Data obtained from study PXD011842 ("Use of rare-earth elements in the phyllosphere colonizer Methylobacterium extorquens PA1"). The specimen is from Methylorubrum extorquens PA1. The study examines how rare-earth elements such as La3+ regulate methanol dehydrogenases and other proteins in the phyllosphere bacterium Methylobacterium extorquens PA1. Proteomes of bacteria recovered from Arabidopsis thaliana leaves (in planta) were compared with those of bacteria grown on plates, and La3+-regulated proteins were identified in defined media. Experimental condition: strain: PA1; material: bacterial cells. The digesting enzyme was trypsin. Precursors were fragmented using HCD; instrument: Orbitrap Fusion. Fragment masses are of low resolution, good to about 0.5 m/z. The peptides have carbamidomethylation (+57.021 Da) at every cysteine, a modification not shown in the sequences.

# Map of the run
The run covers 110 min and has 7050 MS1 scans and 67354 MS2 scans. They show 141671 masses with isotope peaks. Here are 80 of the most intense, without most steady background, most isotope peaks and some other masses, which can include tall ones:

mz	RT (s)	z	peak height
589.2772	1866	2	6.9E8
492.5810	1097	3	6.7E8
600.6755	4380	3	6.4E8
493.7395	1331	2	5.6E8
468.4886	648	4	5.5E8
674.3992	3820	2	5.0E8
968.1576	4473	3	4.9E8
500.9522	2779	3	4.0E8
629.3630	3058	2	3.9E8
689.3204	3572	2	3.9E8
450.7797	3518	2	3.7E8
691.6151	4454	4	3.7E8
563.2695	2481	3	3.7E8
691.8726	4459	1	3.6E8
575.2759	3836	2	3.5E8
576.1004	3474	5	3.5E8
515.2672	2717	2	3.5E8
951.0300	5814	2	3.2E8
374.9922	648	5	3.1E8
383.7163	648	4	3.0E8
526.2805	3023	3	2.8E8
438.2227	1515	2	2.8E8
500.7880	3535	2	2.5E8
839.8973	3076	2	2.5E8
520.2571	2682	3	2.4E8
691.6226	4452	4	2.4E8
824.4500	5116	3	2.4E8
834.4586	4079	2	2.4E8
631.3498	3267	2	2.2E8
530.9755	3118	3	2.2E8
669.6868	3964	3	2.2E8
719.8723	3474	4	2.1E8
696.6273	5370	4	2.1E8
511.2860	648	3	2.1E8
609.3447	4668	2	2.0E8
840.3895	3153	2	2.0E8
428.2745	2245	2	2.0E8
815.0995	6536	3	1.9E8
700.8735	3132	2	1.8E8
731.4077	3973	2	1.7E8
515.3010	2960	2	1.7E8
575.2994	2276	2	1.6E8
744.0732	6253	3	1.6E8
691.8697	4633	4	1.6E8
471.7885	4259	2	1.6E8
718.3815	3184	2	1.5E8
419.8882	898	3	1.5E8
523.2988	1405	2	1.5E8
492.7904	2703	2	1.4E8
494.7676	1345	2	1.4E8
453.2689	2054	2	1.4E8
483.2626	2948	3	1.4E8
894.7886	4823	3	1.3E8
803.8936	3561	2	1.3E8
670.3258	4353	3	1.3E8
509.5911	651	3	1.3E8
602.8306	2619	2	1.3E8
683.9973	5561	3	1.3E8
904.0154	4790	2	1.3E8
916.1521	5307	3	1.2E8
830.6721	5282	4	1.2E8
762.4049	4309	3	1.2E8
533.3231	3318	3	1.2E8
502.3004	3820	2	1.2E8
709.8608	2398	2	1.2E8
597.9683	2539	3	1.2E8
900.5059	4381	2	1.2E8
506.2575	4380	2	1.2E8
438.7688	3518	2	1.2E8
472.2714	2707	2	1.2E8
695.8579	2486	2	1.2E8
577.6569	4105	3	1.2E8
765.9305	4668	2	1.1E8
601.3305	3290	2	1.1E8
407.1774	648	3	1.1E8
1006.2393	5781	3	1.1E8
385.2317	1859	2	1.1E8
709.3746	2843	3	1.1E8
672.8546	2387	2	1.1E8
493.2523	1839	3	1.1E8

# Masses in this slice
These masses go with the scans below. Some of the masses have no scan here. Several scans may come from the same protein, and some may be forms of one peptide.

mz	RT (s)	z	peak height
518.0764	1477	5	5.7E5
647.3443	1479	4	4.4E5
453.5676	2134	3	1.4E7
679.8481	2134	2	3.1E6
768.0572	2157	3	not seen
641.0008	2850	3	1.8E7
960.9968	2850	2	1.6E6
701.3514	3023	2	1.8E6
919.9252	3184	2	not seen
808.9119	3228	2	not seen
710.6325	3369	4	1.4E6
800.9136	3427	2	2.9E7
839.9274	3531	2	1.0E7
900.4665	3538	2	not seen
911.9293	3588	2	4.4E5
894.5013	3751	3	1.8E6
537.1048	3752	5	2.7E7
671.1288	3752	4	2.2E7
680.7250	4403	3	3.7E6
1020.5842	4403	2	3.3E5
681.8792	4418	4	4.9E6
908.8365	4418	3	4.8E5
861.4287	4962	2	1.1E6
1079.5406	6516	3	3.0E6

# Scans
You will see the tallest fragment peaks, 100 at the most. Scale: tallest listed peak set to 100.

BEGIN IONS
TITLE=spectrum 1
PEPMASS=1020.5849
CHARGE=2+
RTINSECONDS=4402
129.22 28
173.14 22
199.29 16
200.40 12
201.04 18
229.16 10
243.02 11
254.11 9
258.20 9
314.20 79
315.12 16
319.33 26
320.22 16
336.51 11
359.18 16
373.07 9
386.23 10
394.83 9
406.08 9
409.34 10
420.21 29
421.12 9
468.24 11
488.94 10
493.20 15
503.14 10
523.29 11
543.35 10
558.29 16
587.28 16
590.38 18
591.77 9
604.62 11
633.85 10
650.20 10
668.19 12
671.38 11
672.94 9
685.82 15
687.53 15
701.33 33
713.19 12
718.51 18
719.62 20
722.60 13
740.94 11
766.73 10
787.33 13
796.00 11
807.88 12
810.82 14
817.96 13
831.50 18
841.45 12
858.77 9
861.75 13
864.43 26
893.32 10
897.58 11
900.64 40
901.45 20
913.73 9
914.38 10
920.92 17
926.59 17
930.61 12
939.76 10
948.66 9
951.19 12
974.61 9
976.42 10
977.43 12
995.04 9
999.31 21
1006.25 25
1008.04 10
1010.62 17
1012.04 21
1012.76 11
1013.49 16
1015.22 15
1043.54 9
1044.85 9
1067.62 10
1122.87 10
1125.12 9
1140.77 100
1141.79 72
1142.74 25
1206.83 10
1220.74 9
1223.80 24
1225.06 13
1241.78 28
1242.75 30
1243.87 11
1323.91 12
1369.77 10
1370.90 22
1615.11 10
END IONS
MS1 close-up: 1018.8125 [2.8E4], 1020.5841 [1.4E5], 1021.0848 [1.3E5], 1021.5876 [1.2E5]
Proposed peptide: SILIDEKTPILVQGITGDK
How sure: 0.99
Also possible: none close
Explained peaks: 129.22: y1-H2O; 173.14: a2; 201.04: b2; 314.20: b3; 319.33: y3; 409.34: b4-H2O; 420.21: y4; 421.12: y4 isotope; 590.38: y6; 671.38: b6; 701.33: y7-NH3; 718.51: y7; 900.64: b8; 901.45: b8 isotope; 930.61: y9; 977.43: y18++; 1043.54: y10; 1140.77: y11; 1141.79: y11 isotope; 1206.83: b11-NH3; 1223.80: b11; 1241.78: y12; 1369.77: y13

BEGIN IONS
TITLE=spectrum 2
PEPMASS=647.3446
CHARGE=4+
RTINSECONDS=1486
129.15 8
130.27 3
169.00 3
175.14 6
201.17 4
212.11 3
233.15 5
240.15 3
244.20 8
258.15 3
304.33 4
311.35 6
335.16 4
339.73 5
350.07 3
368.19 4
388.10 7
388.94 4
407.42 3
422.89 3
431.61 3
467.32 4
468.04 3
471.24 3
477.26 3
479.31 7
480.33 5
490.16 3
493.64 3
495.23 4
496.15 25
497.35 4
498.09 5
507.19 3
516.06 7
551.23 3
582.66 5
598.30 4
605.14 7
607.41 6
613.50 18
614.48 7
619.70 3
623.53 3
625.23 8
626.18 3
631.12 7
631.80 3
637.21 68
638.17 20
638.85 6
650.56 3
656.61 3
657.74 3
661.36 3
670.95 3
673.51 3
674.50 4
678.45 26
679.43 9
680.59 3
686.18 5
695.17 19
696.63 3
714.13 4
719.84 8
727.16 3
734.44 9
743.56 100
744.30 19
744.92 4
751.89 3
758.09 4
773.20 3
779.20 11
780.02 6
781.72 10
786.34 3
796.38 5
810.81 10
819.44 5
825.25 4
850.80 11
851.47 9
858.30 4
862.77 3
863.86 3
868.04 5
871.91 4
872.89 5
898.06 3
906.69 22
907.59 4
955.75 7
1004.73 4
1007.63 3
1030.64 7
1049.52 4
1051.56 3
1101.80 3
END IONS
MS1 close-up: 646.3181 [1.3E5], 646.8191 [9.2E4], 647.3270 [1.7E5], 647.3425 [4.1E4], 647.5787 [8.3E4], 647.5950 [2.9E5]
Proposed peptide: KAPAPAAAPPSAAPYGTNPGEGRPGKR
How sure: 0.99
Also possible: none close
Explained peaks: 175.14: y1; 368.19: b4; 496.15: y14+++; 607.41: b7; 613.50: y5; 614.48: y5 isotope; 637.21: y19+++; 678.45: b8; 679.43: b8 isotope; 695.17: y13++; 734.44: y14-H2O++ or y23-H2O+++; 743.56: y14++; 779.20: y15++; 906.69: y18++; 1030.64: b12

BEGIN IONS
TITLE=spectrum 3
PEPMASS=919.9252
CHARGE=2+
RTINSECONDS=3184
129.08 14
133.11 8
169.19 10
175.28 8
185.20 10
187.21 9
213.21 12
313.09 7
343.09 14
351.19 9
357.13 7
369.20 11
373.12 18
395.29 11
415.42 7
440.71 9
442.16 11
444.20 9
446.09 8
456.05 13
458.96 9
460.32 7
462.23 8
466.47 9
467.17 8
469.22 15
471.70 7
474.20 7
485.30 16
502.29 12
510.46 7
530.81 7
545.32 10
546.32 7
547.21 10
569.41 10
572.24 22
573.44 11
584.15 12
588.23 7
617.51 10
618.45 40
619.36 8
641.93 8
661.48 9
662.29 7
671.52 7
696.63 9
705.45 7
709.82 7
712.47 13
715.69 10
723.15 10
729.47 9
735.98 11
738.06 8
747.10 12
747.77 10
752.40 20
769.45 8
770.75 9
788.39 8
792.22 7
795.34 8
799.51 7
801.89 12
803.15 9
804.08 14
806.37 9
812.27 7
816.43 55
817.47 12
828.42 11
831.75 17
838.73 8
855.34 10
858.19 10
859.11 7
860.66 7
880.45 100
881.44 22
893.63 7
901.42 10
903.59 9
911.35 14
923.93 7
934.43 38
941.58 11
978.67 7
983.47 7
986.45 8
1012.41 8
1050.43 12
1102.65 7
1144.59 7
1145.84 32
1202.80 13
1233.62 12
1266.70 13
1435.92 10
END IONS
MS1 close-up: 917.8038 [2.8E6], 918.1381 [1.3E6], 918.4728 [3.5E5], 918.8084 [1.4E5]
Proposed peptide: LVCSITDGIPAQDM[Oxidation]M[Oxidation]R
How sure: 0.99
Also possible: none close
Explained peaks: 175.28: y1; 185.20: a2; 213.21: b2; 373.12: b3; 442.16: b4-H2O; 460.32: b4; 469.22: y3; 545.32: a5; 584.15: y4; 712.47: y5; 828.42: b8-H2O; 880.45: y7; 881.44: y7 isotope; 941.58: b9-H2O; 1050.43: y9; 1266.70: y11

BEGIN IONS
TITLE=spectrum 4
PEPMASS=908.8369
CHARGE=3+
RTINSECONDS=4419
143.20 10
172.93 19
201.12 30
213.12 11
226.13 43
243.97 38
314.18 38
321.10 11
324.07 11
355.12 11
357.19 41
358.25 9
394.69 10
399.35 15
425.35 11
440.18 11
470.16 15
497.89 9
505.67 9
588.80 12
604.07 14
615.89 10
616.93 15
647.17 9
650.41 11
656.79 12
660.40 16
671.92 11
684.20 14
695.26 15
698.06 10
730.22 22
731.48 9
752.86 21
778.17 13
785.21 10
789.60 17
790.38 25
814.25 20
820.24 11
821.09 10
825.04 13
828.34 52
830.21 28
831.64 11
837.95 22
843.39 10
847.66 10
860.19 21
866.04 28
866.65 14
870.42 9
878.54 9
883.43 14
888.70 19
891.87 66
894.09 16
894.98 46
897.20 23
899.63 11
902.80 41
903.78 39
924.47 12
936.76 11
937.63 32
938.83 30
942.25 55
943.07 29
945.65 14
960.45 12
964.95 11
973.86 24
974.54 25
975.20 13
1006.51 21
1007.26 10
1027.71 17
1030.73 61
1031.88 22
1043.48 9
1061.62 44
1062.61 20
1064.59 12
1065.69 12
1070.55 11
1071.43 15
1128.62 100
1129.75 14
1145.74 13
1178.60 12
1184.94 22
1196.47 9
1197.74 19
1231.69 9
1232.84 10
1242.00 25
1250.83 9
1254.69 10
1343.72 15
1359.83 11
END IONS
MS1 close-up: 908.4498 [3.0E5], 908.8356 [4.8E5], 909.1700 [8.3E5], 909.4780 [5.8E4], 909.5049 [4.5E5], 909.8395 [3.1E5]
Proposed peptide: [Carbamyl]-SILIDEKTPILVQGITGDKGTFHAK
How sure: 0.90
Also possible: none close
Explained peaks: 201.12: y2-NH3; 226.13: b2-H2O; 243.97: b2; 355.12: y3; 357.19: b3; 358.25: b3 isotope; 470.16: b4; 660.40: y6; 730.22: y14++; 891.87: y17++; 942.25: y18++; 960.45: y9; 1043.48: y10-H2O; 1061.62: y10 or b20++; 1070.55: y20++; 1184.94: y22++; 1231.69: y12; 1359.83: y13

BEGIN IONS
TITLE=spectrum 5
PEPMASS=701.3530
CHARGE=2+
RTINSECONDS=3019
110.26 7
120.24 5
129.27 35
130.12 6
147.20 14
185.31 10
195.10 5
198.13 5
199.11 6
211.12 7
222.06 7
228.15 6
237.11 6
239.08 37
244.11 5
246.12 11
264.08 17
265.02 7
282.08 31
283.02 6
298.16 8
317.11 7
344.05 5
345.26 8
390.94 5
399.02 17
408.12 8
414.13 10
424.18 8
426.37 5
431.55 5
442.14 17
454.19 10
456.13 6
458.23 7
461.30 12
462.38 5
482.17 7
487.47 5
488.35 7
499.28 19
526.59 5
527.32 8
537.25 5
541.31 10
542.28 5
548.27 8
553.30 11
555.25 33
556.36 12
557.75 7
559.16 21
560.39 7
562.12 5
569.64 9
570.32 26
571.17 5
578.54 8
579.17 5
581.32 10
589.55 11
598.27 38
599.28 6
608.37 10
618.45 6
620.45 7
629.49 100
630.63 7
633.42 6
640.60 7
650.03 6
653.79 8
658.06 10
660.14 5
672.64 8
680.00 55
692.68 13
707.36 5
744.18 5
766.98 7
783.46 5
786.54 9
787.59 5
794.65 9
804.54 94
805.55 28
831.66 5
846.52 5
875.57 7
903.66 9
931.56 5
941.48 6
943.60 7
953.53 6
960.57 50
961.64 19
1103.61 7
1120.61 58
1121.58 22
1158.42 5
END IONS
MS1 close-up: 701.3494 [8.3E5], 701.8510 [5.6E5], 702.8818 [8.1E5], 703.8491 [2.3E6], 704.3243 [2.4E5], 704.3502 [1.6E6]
Proposed peptide: [Carbamyl]-THCGVPVFNTVK
How sure: 0.90
Also possible: none close
Explained peaks: 120.24: imm F; 129.27: y1-H2O; 147.20: y1; 228.15: y2-H2O; 246.12: y2; 264.08: b2-H2O; 282.08: b2; 345.26: y6-H2O++; 414.13: a3; 424.18: b3-H2O; 442.14: b3; 461.30: y4; 462.38: y4 isotope; 499.28: b4; 598.27: b5; 599.28: b5 isotope; 608.37: y5; 629.49: y11++; 692.68: precursor-H2O++; 707.36: y6; 786.54: y7-H2O; 787.59: y7-H2O isotope; 804.54: y7; 805.55: y7 isotope; 903.66: y8; 941.48: b8; 943.60: y9-NH3; 960.57: y9; 961.64: y9 isotope; 1103.61: y10-NH3; 1120.61: y10; 1121.58: y10 isotope

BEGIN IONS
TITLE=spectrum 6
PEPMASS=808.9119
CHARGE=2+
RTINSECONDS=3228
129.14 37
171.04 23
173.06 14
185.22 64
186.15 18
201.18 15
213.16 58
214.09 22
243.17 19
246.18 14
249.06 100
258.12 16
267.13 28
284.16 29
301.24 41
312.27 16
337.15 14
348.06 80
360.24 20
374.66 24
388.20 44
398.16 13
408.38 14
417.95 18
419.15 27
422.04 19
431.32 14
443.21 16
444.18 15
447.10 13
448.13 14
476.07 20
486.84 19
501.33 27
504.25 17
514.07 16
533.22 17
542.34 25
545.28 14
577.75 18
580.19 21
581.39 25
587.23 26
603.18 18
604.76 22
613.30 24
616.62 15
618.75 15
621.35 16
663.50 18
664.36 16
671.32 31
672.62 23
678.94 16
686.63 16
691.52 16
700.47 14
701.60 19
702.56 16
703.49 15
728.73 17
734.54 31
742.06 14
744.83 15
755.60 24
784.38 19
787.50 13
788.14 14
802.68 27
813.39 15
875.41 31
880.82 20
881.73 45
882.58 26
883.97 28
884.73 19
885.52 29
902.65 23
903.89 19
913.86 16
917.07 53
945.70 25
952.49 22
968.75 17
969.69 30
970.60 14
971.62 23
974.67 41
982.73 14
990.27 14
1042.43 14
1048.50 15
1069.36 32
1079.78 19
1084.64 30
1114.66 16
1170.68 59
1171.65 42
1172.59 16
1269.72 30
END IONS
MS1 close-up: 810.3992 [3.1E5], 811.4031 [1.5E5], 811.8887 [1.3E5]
Proposed peptide: TM[Oxidation]VVGPNCAGIISPGK
How sure: 0.99
Also possible: none close
Explained peaks: 129.14: y1-H2O; 249.06: b2; 284.16: y3-NH3; 301.24: y3; 348.06: b3; 388.20: y4; 447.10: b4; 501.33: y5; 504.25: b5; 671.32: y7; 875.41: b8; 885.52: y9-NH3; 1170.68: y12; 1171.65: y12 isotope; 1269.72: y13

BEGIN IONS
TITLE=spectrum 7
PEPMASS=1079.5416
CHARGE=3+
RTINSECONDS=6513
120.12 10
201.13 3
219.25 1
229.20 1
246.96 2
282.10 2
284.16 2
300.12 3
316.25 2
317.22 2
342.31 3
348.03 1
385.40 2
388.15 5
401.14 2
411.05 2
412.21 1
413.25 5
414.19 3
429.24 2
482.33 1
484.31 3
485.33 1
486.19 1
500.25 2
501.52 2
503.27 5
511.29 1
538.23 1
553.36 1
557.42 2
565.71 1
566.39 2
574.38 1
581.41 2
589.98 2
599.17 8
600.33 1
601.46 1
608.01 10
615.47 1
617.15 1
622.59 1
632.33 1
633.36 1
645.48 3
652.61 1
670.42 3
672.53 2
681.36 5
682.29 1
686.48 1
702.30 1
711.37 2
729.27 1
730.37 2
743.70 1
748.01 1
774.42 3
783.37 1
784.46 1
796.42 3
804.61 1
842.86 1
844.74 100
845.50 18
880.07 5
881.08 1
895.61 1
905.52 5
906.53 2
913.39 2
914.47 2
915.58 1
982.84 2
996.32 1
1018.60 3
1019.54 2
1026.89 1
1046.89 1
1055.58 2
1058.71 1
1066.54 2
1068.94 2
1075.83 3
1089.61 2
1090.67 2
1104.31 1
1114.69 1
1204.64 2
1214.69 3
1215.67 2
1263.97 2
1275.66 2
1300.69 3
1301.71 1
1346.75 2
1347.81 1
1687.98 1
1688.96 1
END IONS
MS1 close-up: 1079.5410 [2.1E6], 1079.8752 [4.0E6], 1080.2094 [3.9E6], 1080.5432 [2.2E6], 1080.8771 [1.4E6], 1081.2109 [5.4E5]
Proposed peptide: EAVEATGATTSITFVAPPFAADAIMEAADAGLK
How sure: 0.99
Also possible: none close
Explained peaks: 120.12: imm F; 201.13: b2; 300.12: b3; 429.24: b4; 503.27: y5; 608.01: b13-H2O++; 645.48: y7; 774.42: y8; 844.74: y17++; 880.07: y18++; 905.52: y9; 906.53: y9 isotope; 1089.61: y11; 1090.67: y11 isotope; 1214.69: b13-H2O; 1215.67: b13-H2O isotope; 1275.66: y13

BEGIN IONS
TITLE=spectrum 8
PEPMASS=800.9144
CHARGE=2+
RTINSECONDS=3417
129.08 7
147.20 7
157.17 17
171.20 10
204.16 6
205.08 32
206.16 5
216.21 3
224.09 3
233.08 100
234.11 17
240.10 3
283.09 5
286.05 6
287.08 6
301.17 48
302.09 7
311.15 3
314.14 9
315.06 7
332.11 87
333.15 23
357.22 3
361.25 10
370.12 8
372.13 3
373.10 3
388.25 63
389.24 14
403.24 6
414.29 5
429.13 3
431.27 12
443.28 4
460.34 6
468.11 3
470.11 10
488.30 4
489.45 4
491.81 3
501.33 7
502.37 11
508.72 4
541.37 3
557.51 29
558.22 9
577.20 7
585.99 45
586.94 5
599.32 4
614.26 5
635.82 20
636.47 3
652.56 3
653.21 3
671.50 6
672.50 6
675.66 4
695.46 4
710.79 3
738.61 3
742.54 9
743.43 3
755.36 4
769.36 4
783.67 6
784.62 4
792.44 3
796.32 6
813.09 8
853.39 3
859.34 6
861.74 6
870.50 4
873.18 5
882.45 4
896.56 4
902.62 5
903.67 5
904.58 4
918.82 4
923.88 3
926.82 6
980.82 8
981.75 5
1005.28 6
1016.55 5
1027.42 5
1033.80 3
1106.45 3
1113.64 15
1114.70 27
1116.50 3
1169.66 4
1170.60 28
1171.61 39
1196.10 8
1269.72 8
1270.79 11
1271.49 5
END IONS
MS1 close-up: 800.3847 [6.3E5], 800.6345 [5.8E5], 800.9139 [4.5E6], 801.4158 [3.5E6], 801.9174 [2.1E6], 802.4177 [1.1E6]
Compared with scan 6, this peptide measures about 15.99 Da lighter. Shared peaks include that scan's y3, y4, y5, y12 and y13. Moved by the same mass: scan 6's b2 to 233.08, b3 to 332.11, b4 to 431.27, b5 to 488.30, b8 to 859.34.
Proposed peptide: TMVVGPNCAGIISPGK
How sure: 0.99
Also possible: none close
Explained peaks: 129.08: y1-H2O; 147.20: y1; 204.16: y2; 205.08: a2; 233.08: b2; 301.17: y3; 314.14: b3-H2O; 332.11: b3; 388.25: y4; 389.24: y4 isotope; 403.24: a4; 431.27: b4; 460.34: a5; 488.30: b5; 501.33: y5; 557.51: y11++; 585.99: y12++; 635.82: y13++; 742.54: y8; 743.43: y8 isotope; 859.34: b8; 1016.55: y10; 1113.64: y11; 1170.60: y12; 1269.72: y13

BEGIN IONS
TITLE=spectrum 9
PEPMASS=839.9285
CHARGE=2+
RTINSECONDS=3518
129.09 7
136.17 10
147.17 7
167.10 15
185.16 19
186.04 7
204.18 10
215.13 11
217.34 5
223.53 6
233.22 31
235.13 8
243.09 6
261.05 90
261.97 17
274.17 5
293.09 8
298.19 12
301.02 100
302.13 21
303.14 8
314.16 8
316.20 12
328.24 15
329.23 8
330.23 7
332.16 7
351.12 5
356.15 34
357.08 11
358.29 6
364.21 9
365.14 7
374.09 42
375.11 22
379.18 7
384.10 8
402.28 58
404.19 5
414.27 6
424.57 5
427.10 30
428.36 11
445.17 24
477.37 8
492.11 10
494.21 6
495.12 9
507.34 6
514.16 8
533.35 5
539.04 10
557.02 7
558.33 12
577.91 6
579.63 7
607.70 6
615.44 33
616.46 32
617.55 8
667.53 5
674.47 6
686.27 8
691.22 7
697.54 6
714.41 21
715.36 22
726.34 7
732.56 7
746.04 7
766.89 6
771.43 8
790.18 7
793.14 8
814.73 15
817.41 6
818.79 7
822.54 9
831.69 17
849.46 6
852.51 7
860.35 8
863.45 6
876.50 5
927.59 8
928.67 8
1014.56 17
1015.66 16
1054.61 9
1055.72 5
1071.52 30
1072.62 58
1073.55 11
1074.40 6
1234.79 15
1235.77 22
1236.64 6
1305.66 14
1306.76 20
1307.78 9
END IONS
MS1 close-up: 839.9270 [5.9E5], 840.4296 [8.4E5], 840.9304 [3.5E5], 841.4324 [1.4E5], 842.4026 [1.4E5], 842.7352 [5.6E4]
Proposed peptide: EMIAYGSNVVGGVTPGK
How sure: 0.99
Also possible: none close
Explained peaks: 129.09: y1-H2O; 136.17: imm Y; 147.17: y1; 204.18: y2; 233.22: a2; 243.09: b2-H2O; 261.05: b2; 301.02: y3; 356.15: b3-H2O; 357.08: b3-H2O isotope; 374.09: b3; 402.28: y4; 427.10: b4-H2O; 445.17: b4; 558.33: y6; 615.44: y7; 714.41: y8; 927.59: y10; 1014.56: y11; 1054.61: y12-NH3; 1055.72: y12-NH3 isotope; 1071.52: y12; 1305.66: y14

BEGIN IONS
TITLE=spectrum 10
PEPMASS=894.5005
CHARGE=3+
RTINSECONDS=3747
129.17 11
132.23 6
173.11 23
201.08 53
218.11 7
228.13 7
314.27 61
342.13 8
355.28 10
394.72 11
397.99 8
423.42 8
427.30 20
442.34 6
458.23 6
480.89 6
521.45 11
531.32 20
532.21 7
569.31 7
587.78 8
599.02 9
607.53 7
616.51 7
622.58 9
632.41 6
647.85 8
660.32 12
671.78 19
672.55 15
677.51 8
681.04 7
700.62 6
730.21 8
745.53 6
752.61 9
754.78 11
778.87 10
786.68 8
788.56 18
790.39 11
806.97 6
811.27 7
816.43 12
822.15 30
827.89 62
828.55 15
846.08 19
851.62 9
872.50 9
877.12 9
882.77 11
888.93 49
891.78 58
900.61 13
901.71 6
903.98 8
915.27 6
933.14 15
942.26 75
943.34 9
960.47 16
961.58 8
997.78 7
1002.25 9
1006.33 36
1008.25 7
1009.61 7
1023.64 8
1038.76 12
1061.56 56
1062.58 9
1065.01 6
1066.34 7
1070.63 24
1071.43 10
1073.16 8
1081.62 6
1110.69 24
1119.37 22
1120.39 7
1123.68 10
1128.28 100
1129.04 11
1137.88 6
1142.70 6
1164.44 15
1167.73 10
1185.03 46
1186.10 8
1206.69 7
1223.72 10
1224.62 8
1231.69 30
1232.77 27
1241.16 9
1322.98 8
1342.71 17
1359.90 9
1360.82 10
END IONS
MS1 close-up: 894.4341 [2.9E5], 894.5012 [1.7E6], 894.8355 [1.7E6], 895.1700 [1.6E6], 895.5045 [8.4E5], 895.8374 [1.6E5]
Compared with scan 4, the neutral mass is about 43.01 Da lighter. Recurring here: scan 4's y6, y9, y12, y14++, y17++, y18++, y20++ and y22++. Moved by the same mass: scan 4's b2 to 201.08, b3 to 314.27, b4 to 427.30.
Proposed peptide: SILIDEKTPILVQGITGDKGTFHAK
How sure: 0.99
Also possible: none close
Explained peaks: 129.17: y1-H2O; 173.11: a2; 201.08: b2; 218.11: y2; 314.27: b3; 355.28: y3; 394.72: y7++; 427.30: b4; 531.32: y10++; 607.53: y12-H2O++; 616.51: y12++; 660.32: y6; 730.21: y14++; 745.53: b14-H2O++; 752.61: y21+++; 754.78: b14++; 786.68: y15++; 788.56: y7; 790.39: y22+++; 811.27: b15++; 827.89: y23+++; 872.50: a8; 888.93: precursor-H2O+++; 891.78: y17++; 900.61: b8; 901.71: b8 isotope; 933.14: y18-H2O++; 942.26: y18++; 960.47: y9; 961.58: y9 isotope; 1006.33: y19++; 1061.56: y10; 1062.58: y10 isotope; 1070.63: y20++; 1081.62: b21-H2O++; 1110.69: b10; 1128.28: y21++; 1164.44: b22++; 1185.03: y22++; 1206.69: b11-NH3; 1223.72: b11; 1224.62: b11 isotope; 1231.69: y12; 1241.16: y23++; 1342.71: y13-NH3

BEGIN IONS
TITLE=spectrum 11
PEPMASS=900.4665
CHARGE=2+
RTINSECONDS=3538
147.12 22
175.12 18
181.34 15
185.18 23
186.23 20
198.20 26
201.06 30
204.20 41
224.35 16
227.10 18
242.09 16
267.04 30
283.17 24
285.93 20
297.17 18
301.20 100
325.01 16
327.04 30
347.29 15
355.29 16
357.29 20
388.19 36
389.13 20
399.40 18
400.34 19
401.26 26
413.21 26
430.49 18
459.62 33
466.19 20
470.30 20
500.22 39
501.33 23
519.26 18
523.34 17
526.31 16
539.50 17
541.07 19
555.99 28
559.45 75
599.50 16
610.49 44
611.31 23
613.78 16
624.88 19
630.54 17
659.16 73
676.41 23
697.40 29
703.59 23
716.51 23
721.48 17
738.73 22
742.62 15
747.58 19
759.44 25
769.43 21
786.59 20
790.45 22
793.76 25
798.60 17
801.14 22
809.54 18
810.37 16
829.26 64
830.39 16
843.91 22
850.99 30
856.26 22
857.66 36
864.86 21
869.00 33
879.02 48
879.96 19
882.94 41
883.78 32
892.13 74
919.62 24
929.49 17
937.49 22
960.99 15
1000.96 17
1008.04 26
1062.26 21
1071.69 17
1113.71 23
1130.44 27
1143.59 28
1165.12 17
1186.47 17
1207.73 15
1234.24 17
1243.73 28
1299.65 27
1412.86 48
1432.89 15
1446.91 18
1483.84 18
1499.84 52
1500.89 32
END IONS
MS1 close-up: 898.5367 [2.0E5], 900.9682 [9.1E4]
Proposed peptide: no peptide assigned

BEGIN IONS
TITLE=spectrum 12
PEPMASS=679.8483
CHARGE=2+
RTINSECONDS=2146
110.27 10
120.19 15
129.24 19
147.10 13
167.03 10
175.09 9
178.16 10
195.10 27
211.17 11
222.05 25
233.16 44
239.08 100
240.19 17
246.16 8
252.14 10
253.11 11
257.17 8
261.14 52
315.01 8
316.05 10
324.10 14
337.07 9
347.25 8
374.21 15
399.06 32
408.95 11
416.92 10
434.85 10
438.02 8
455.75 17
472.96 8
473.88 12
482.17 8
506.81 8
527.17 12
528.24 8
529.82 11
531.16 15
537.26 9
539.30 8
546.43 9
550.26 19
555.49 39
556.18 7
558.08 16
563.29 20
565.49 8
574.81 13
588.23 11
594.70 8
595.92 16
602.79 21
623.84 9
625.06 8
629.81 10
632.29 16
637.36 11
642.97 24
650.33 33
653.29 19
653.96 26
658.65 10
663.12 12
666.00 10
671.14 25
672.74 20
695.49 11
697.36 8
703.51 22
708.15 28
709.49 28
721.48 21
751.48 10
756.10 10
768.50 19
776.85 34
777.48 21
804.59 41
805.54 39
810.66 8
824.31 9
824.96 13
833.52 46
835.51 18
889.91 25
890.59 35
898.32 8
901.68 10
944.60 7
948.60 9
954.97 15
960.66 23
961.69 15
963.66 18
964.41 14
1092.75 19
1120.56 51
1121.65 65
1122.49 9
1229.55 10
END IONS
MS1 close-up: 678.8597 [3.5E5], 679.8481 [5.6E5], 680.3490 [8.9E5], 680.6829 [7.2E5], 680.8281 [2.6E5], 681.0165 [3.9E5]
Against scan 5, this peptide measures about 43.01 Da lighter. Shared peaks include scan 5's y1, y2, y7, y9 and y10. Moved by the same mass: that scan's b2 to 239.08, b3 to 399.06, b5 to 555.49, b8 to 898.32.
Proposed peptide: THCGVPVFNTVK
How sure: 0.99
Also possible: none close
Explained peaks: 110.27: imm H; 120.19: imm F; 147.10: y1; 211.17: a2; 239.08: b2; 246.16: y2; 347.25: y3; 399.06: b3; 506.81: b9++; 537.26: b5-H2O; 555.49: b5; 671.14: precursor-H2O++; 751.48: b7; 804.59: y7; 898.32: b8; 960.66: y9; 961.69: y9 isotope; 1120.56: y10

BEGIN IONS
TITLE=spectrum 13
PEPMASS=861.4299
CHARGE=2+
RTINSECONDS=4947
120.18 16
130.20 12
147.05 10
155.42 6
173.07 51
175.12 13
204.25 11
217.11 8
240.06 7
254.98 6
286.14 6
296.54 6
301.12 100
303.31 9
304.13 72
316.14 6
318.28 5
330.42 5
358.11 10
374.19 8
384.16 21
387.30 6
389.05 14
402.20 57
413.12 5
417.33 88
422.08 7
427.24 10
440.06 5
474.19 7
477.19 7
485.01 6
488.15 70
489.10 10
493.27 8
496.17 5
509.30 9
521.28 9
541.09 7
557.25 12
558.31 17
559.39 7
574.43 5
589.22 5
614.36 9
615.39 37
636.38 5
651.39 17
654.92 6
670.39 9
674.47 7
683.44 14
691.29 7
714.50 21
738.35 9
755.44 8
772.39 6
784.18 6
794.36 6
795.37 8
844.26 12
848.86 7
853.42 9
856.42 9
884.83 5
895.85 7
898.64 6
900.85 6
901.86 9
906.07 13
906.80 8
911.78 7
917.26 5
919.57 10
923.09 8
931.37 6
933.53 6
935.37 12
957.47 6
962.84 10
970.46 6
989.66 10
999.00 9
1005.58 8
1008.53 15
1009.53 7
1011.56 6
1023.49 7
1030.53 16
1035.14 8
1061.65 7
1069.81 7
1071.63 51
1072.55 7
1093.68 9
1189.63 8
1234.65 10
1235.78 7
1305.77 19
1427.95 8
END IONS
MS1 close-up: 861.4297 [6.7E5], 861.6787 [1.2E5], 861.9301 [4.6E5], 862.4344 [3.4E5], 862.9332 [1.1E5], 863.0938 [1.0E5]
Relative to scan 9, this peptide measures about 43.00 Da heavier. Recurring here: scan 9's y2, y3, y4, y6, y7, y8, y12 and y14. Moved by the same mass: scan 9's b2 to 304.13, b3 to 417.33, b4 to 488.15.
Proposed peptide: [Carbamyl]-EMIAYGSNVVGGVTPGK
How sure: 0.90
Also possible: none close
Explained peaks: 130.20: y1-NH3; 147.05: y1; 173.07: b1; 204.25: y2; 286.14: b2-H2O; 301.12: y3; 304.13: b2; 358.11: y8++; 389.05: a3; 402.20: y4; 417.33: b3; 488.15: b4; 489.10: b4 isotope; 558.31: y6; 559.39: y6 isotope; 615.39: y7; 651.39: b5; 714.50: y8; 795.37: b7; 1008.53: b9; 1009.53: b9 isotope; 1071.63: y12; 1072.55: y12 isotope; 1234.65: y13; 1235.78: y13 isotope; 1305.77: y14

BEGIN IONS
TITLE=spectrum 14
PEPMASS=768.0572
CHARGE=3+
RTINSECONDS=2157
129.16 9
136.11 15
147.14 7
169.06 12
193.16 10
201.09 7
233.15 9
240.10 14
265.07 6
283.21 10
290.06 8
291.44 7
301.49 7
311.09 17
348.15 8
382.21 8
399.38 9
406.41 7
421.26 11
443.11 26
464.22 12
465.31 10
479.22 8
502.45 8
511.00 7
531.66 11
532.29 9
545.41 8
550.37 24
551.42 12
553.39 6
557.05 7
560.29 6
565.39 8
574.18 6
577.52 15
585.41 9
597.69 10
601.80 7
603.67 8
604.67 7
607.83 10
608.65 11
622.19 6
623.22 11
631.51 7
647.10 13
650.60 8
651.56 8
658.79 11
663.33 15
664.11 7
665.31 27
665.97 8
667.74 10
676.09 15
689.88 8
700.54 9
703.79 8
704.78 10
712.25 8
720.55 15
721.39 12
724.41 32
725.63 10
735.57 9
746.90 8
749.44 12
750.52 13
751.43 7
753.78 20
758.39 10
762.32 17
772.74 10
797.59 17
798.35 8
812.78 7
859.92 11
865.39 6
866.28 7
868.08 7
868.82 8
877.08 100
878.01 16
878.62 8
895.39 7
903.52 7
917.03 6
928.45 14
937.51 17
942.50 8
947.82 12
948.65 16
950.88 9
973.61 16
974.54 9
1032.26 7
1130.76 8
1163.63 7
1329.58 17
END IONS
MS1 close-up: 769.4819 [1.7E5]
Proposed peptide: APAPAAAPPSAAPYGTNPGEGRPGK
How sure: 0.90
Also possible: none close
Explained peaks: 129.16: y1-H2O; 136.11: imm Y; 147.14: y1; 169.06: b2; 240.10: b3; 283.21: y3-H2O; 399.38: y8++; 479.22: b6; 532.29: b7-H2O; 550.37: b7; 665.31: y13++; 712.25: y23+++; 762.32: precursor-H2O+++; 797.59: y8; 868.08: y18-H2O++; 877.08: y18++; 903.52: y19-H2O++; 947.82: y20++; 973.61: b12; 974.54: b12 isotope; 1032.26: y22++; 1329.58: y13

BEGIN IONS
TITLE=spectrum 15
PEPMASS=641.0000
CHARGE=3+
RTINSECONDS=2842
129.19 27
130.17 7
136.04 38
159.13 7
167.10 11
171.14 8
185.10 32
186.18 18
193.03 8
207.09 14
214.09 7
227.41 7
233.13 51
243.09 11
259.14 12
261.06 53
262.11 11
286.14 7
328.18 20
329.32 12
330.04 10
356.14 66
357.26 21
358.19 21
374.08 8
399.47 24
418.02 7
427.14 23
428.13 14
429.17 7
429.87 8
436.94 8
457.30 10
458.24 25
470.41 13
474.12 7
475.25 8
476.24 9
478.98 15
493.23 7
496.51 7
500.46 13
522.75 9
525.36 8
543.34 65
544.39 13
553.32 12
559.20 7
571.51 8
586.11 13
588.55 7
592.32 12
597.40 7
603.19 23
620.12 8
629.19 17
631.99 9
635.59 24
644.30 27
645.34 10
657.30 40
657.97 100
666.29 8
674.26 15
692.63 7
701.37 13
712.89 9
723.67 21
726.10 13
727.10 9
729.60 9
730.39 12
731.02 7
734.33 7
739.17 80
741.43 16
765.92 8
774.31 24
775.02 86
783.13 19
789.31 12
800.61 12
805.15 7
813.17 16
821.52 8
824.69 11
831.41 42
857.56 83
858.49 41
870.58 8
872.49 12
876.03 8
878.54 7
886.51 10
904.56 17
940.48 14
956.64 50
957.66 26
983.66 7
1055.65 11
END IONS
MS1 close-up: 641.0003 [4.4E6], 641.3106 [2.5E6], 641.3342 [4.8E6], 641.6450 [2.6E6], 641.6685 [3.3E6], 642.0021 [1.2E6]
Against scan 9, the neutral mass is about 242.14 Da heavier. The peaks in common include scan 9's b3. Shifted by that mass: that scan's y3 to 543.34 (y6 here), y4 to 644.30 (y7 here), y6 to 800.61 (y9 here), y7 to 857.56 (y10 here), y8 to 956.64 (y11 here).
Proposed peptide: EMIAYGSNVVGGVTPGKGGK
How sure: 0.99
Also possible: none close
Explained peaks: 129.19: y1-H2O; 136.04: imm Y; 233.13: a2; 243.09: b2-H2O or y3-H2O; 261.06: y3 or b2; 356.14: b3-H2O; 357.26: b3-H2O isotope; 374.08: b3; 427.14: b4-H2O; 478.98: y11++; 525.36: y6-H2O; 543.34: y6; 544.39: y6 isotope; 629.19: y14++; 644.30: y7; 645.34: y7 isotope; 657.30: y15++; 734.33: b7-H2O; 739.17: y16++; 774.31: y17++; 800.61: y9; 831.41: y18++ or b17++; 857.56: y10; 858.49: y10 isotope; 956.64: y11; 957.66: y11 isotope; 1055.65: y12

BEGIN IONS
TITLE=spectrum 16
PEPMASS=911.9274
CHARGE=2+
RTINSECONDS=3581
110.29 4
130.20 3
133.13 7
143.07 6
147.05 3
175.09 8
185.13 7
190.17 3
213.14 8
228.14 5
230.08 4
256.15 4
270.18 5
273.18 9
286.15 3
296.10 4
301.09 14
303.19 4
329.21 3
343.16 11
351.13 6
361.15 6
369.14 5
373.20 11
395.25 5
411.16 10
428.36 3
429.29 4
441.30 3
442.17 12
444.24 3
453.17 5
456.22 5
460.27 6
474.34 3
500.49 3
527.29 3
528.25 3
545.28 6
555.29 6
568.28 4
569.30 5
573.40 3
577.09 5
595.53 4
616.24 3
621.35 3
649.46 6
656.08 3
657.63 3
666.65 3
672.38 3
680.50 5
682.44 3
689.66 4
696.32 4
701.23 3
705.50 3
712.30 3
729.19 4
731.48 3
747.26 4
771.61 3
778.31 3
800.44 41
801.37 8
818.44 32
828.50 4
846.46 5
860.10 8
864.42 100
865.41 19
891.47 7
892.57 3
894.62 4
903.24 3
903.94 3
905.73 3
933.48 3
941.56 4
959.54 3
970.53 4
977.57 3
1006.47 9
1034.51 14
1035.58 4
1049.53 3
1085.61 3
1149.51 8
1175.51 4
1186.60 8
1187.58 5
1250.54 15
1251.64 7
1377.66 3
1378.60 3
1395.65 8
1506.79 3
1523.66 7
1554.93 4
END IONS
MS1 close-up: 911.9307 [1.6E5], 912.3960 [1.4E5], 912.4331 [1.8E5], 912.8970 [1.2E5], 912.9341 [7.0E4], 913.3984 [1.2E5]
Proposed peptide: LVCSITDGIPAQDMM[Oxidation]R
How sure: 0.50
Also possible: LVCSITDGIPAQDM[Oxidation]MR, 0.50
Explained peaks, taking the likeliest candidate: 175.09: y1; 185.13: a2; 213.14: b2; 373.20: b3; 442.17: b4-H2O; 453.17: y3; 460.27: b4; 545.28: a5; 555.29: b5-H2O; 568.28: y4; 573.40: b5; 696.32: y5; 818.44: a8; 864.42: y7; 865.41: y7 isotope; 941.56: b9-H2O; 1034.51: y9; 1035.58: y9 isotope; 1149.51: y10; 1250.54: y11; 1251.64: y11 isotope

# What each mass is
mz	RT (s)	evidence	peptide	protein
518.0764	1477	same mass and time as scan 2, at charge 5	KAPAPAAAPPSAAPYGTNPGEGRPGKR	cpoB
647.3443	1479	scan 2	KAPAPAAAPPSAAPYGTNPGEGRPGKR	cpoB
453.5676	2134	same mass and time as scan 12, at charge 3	THCGVPVFNTVK	mtkB
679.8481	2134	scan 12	THCGVPVFNTVK	mtkB
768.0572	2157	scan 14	APAPAAAPPSAAPYGTNPGEGRPGK	cpoB
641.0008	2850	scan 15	EMIAYGSNVVGGVTPGKGGK	mtkB
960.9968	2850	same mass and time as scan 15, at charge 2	EMIAYGSNVVGGVTPGKGGK	mtkB
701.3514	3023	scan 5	[Carbamyl]-THCGVPVFNTVK	mtkB
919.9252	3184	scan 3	LVCSITDGIPAQDM[Oxidation]M[Oxidation]R	mtkB
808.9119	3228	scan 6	TM[Oxidation]VVGPNCAGIISPGK	mtkB
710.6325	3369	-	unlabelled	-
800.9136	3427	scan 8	TMVVGPNCAGIISPGK	mtkB
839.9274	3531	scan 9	EMIAYGSNVVGGVTPGK	mtkB
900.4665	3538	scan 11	unlabelled	-
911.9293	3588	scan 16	LVCSITDGIPAQDMM[Oxidation]R (site uncertain)	mtkB
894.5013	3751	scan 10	SILIDEKTPILVQGITGDKGTFHAK	mtkB
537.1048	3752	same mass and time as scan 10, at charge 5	SILIDEKTPILVQGITGDKGTFHAK	mtkB
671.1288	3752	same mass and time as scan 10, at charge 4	SILIDEKTPILVQGITGDKGTFHAK	mtkB
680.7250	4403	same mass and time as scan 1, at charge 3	SILIDEKTPILVQGITGDK	mtkB
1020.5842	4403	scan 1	SILIDEKTPILVQGITGDK	mtkB
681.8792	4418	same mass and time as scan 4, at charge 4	[Carbamyl]-SILIDEKTPILVQGITGDKGTFHAK	mtkB
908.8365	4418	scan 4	[Carbamyl]-SILIDEKTPILVQGITGDKGTFHAK	mtkB
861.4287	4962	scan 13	[Carbamyl]-EMIAYGSNVVGGVTPGK	mtkB
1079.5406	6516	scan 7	EAVEATGATTSITFVAPPFAADAIMEAADAGLK	mtkB

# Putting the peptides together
- Scans 1, 3, 4, 5, 6, 7, 8, 9, 10, 12, 13, 15 and 16: 8 peptides of Succinate--CoA ligase [ADP-forming] subunit alpha (mtkB, A0A1S1P988, Methylorubrum extorquens). These scans cover residues 2-107 and 121-136 of its 296 residues.
- Scans 2 and 14: 2 peptides of Cell division coordinator CpoB (cpoB, A0A2N9AHW9, Methylorubrum extorquens). These scans cover residues 87-113 of its 341 residues.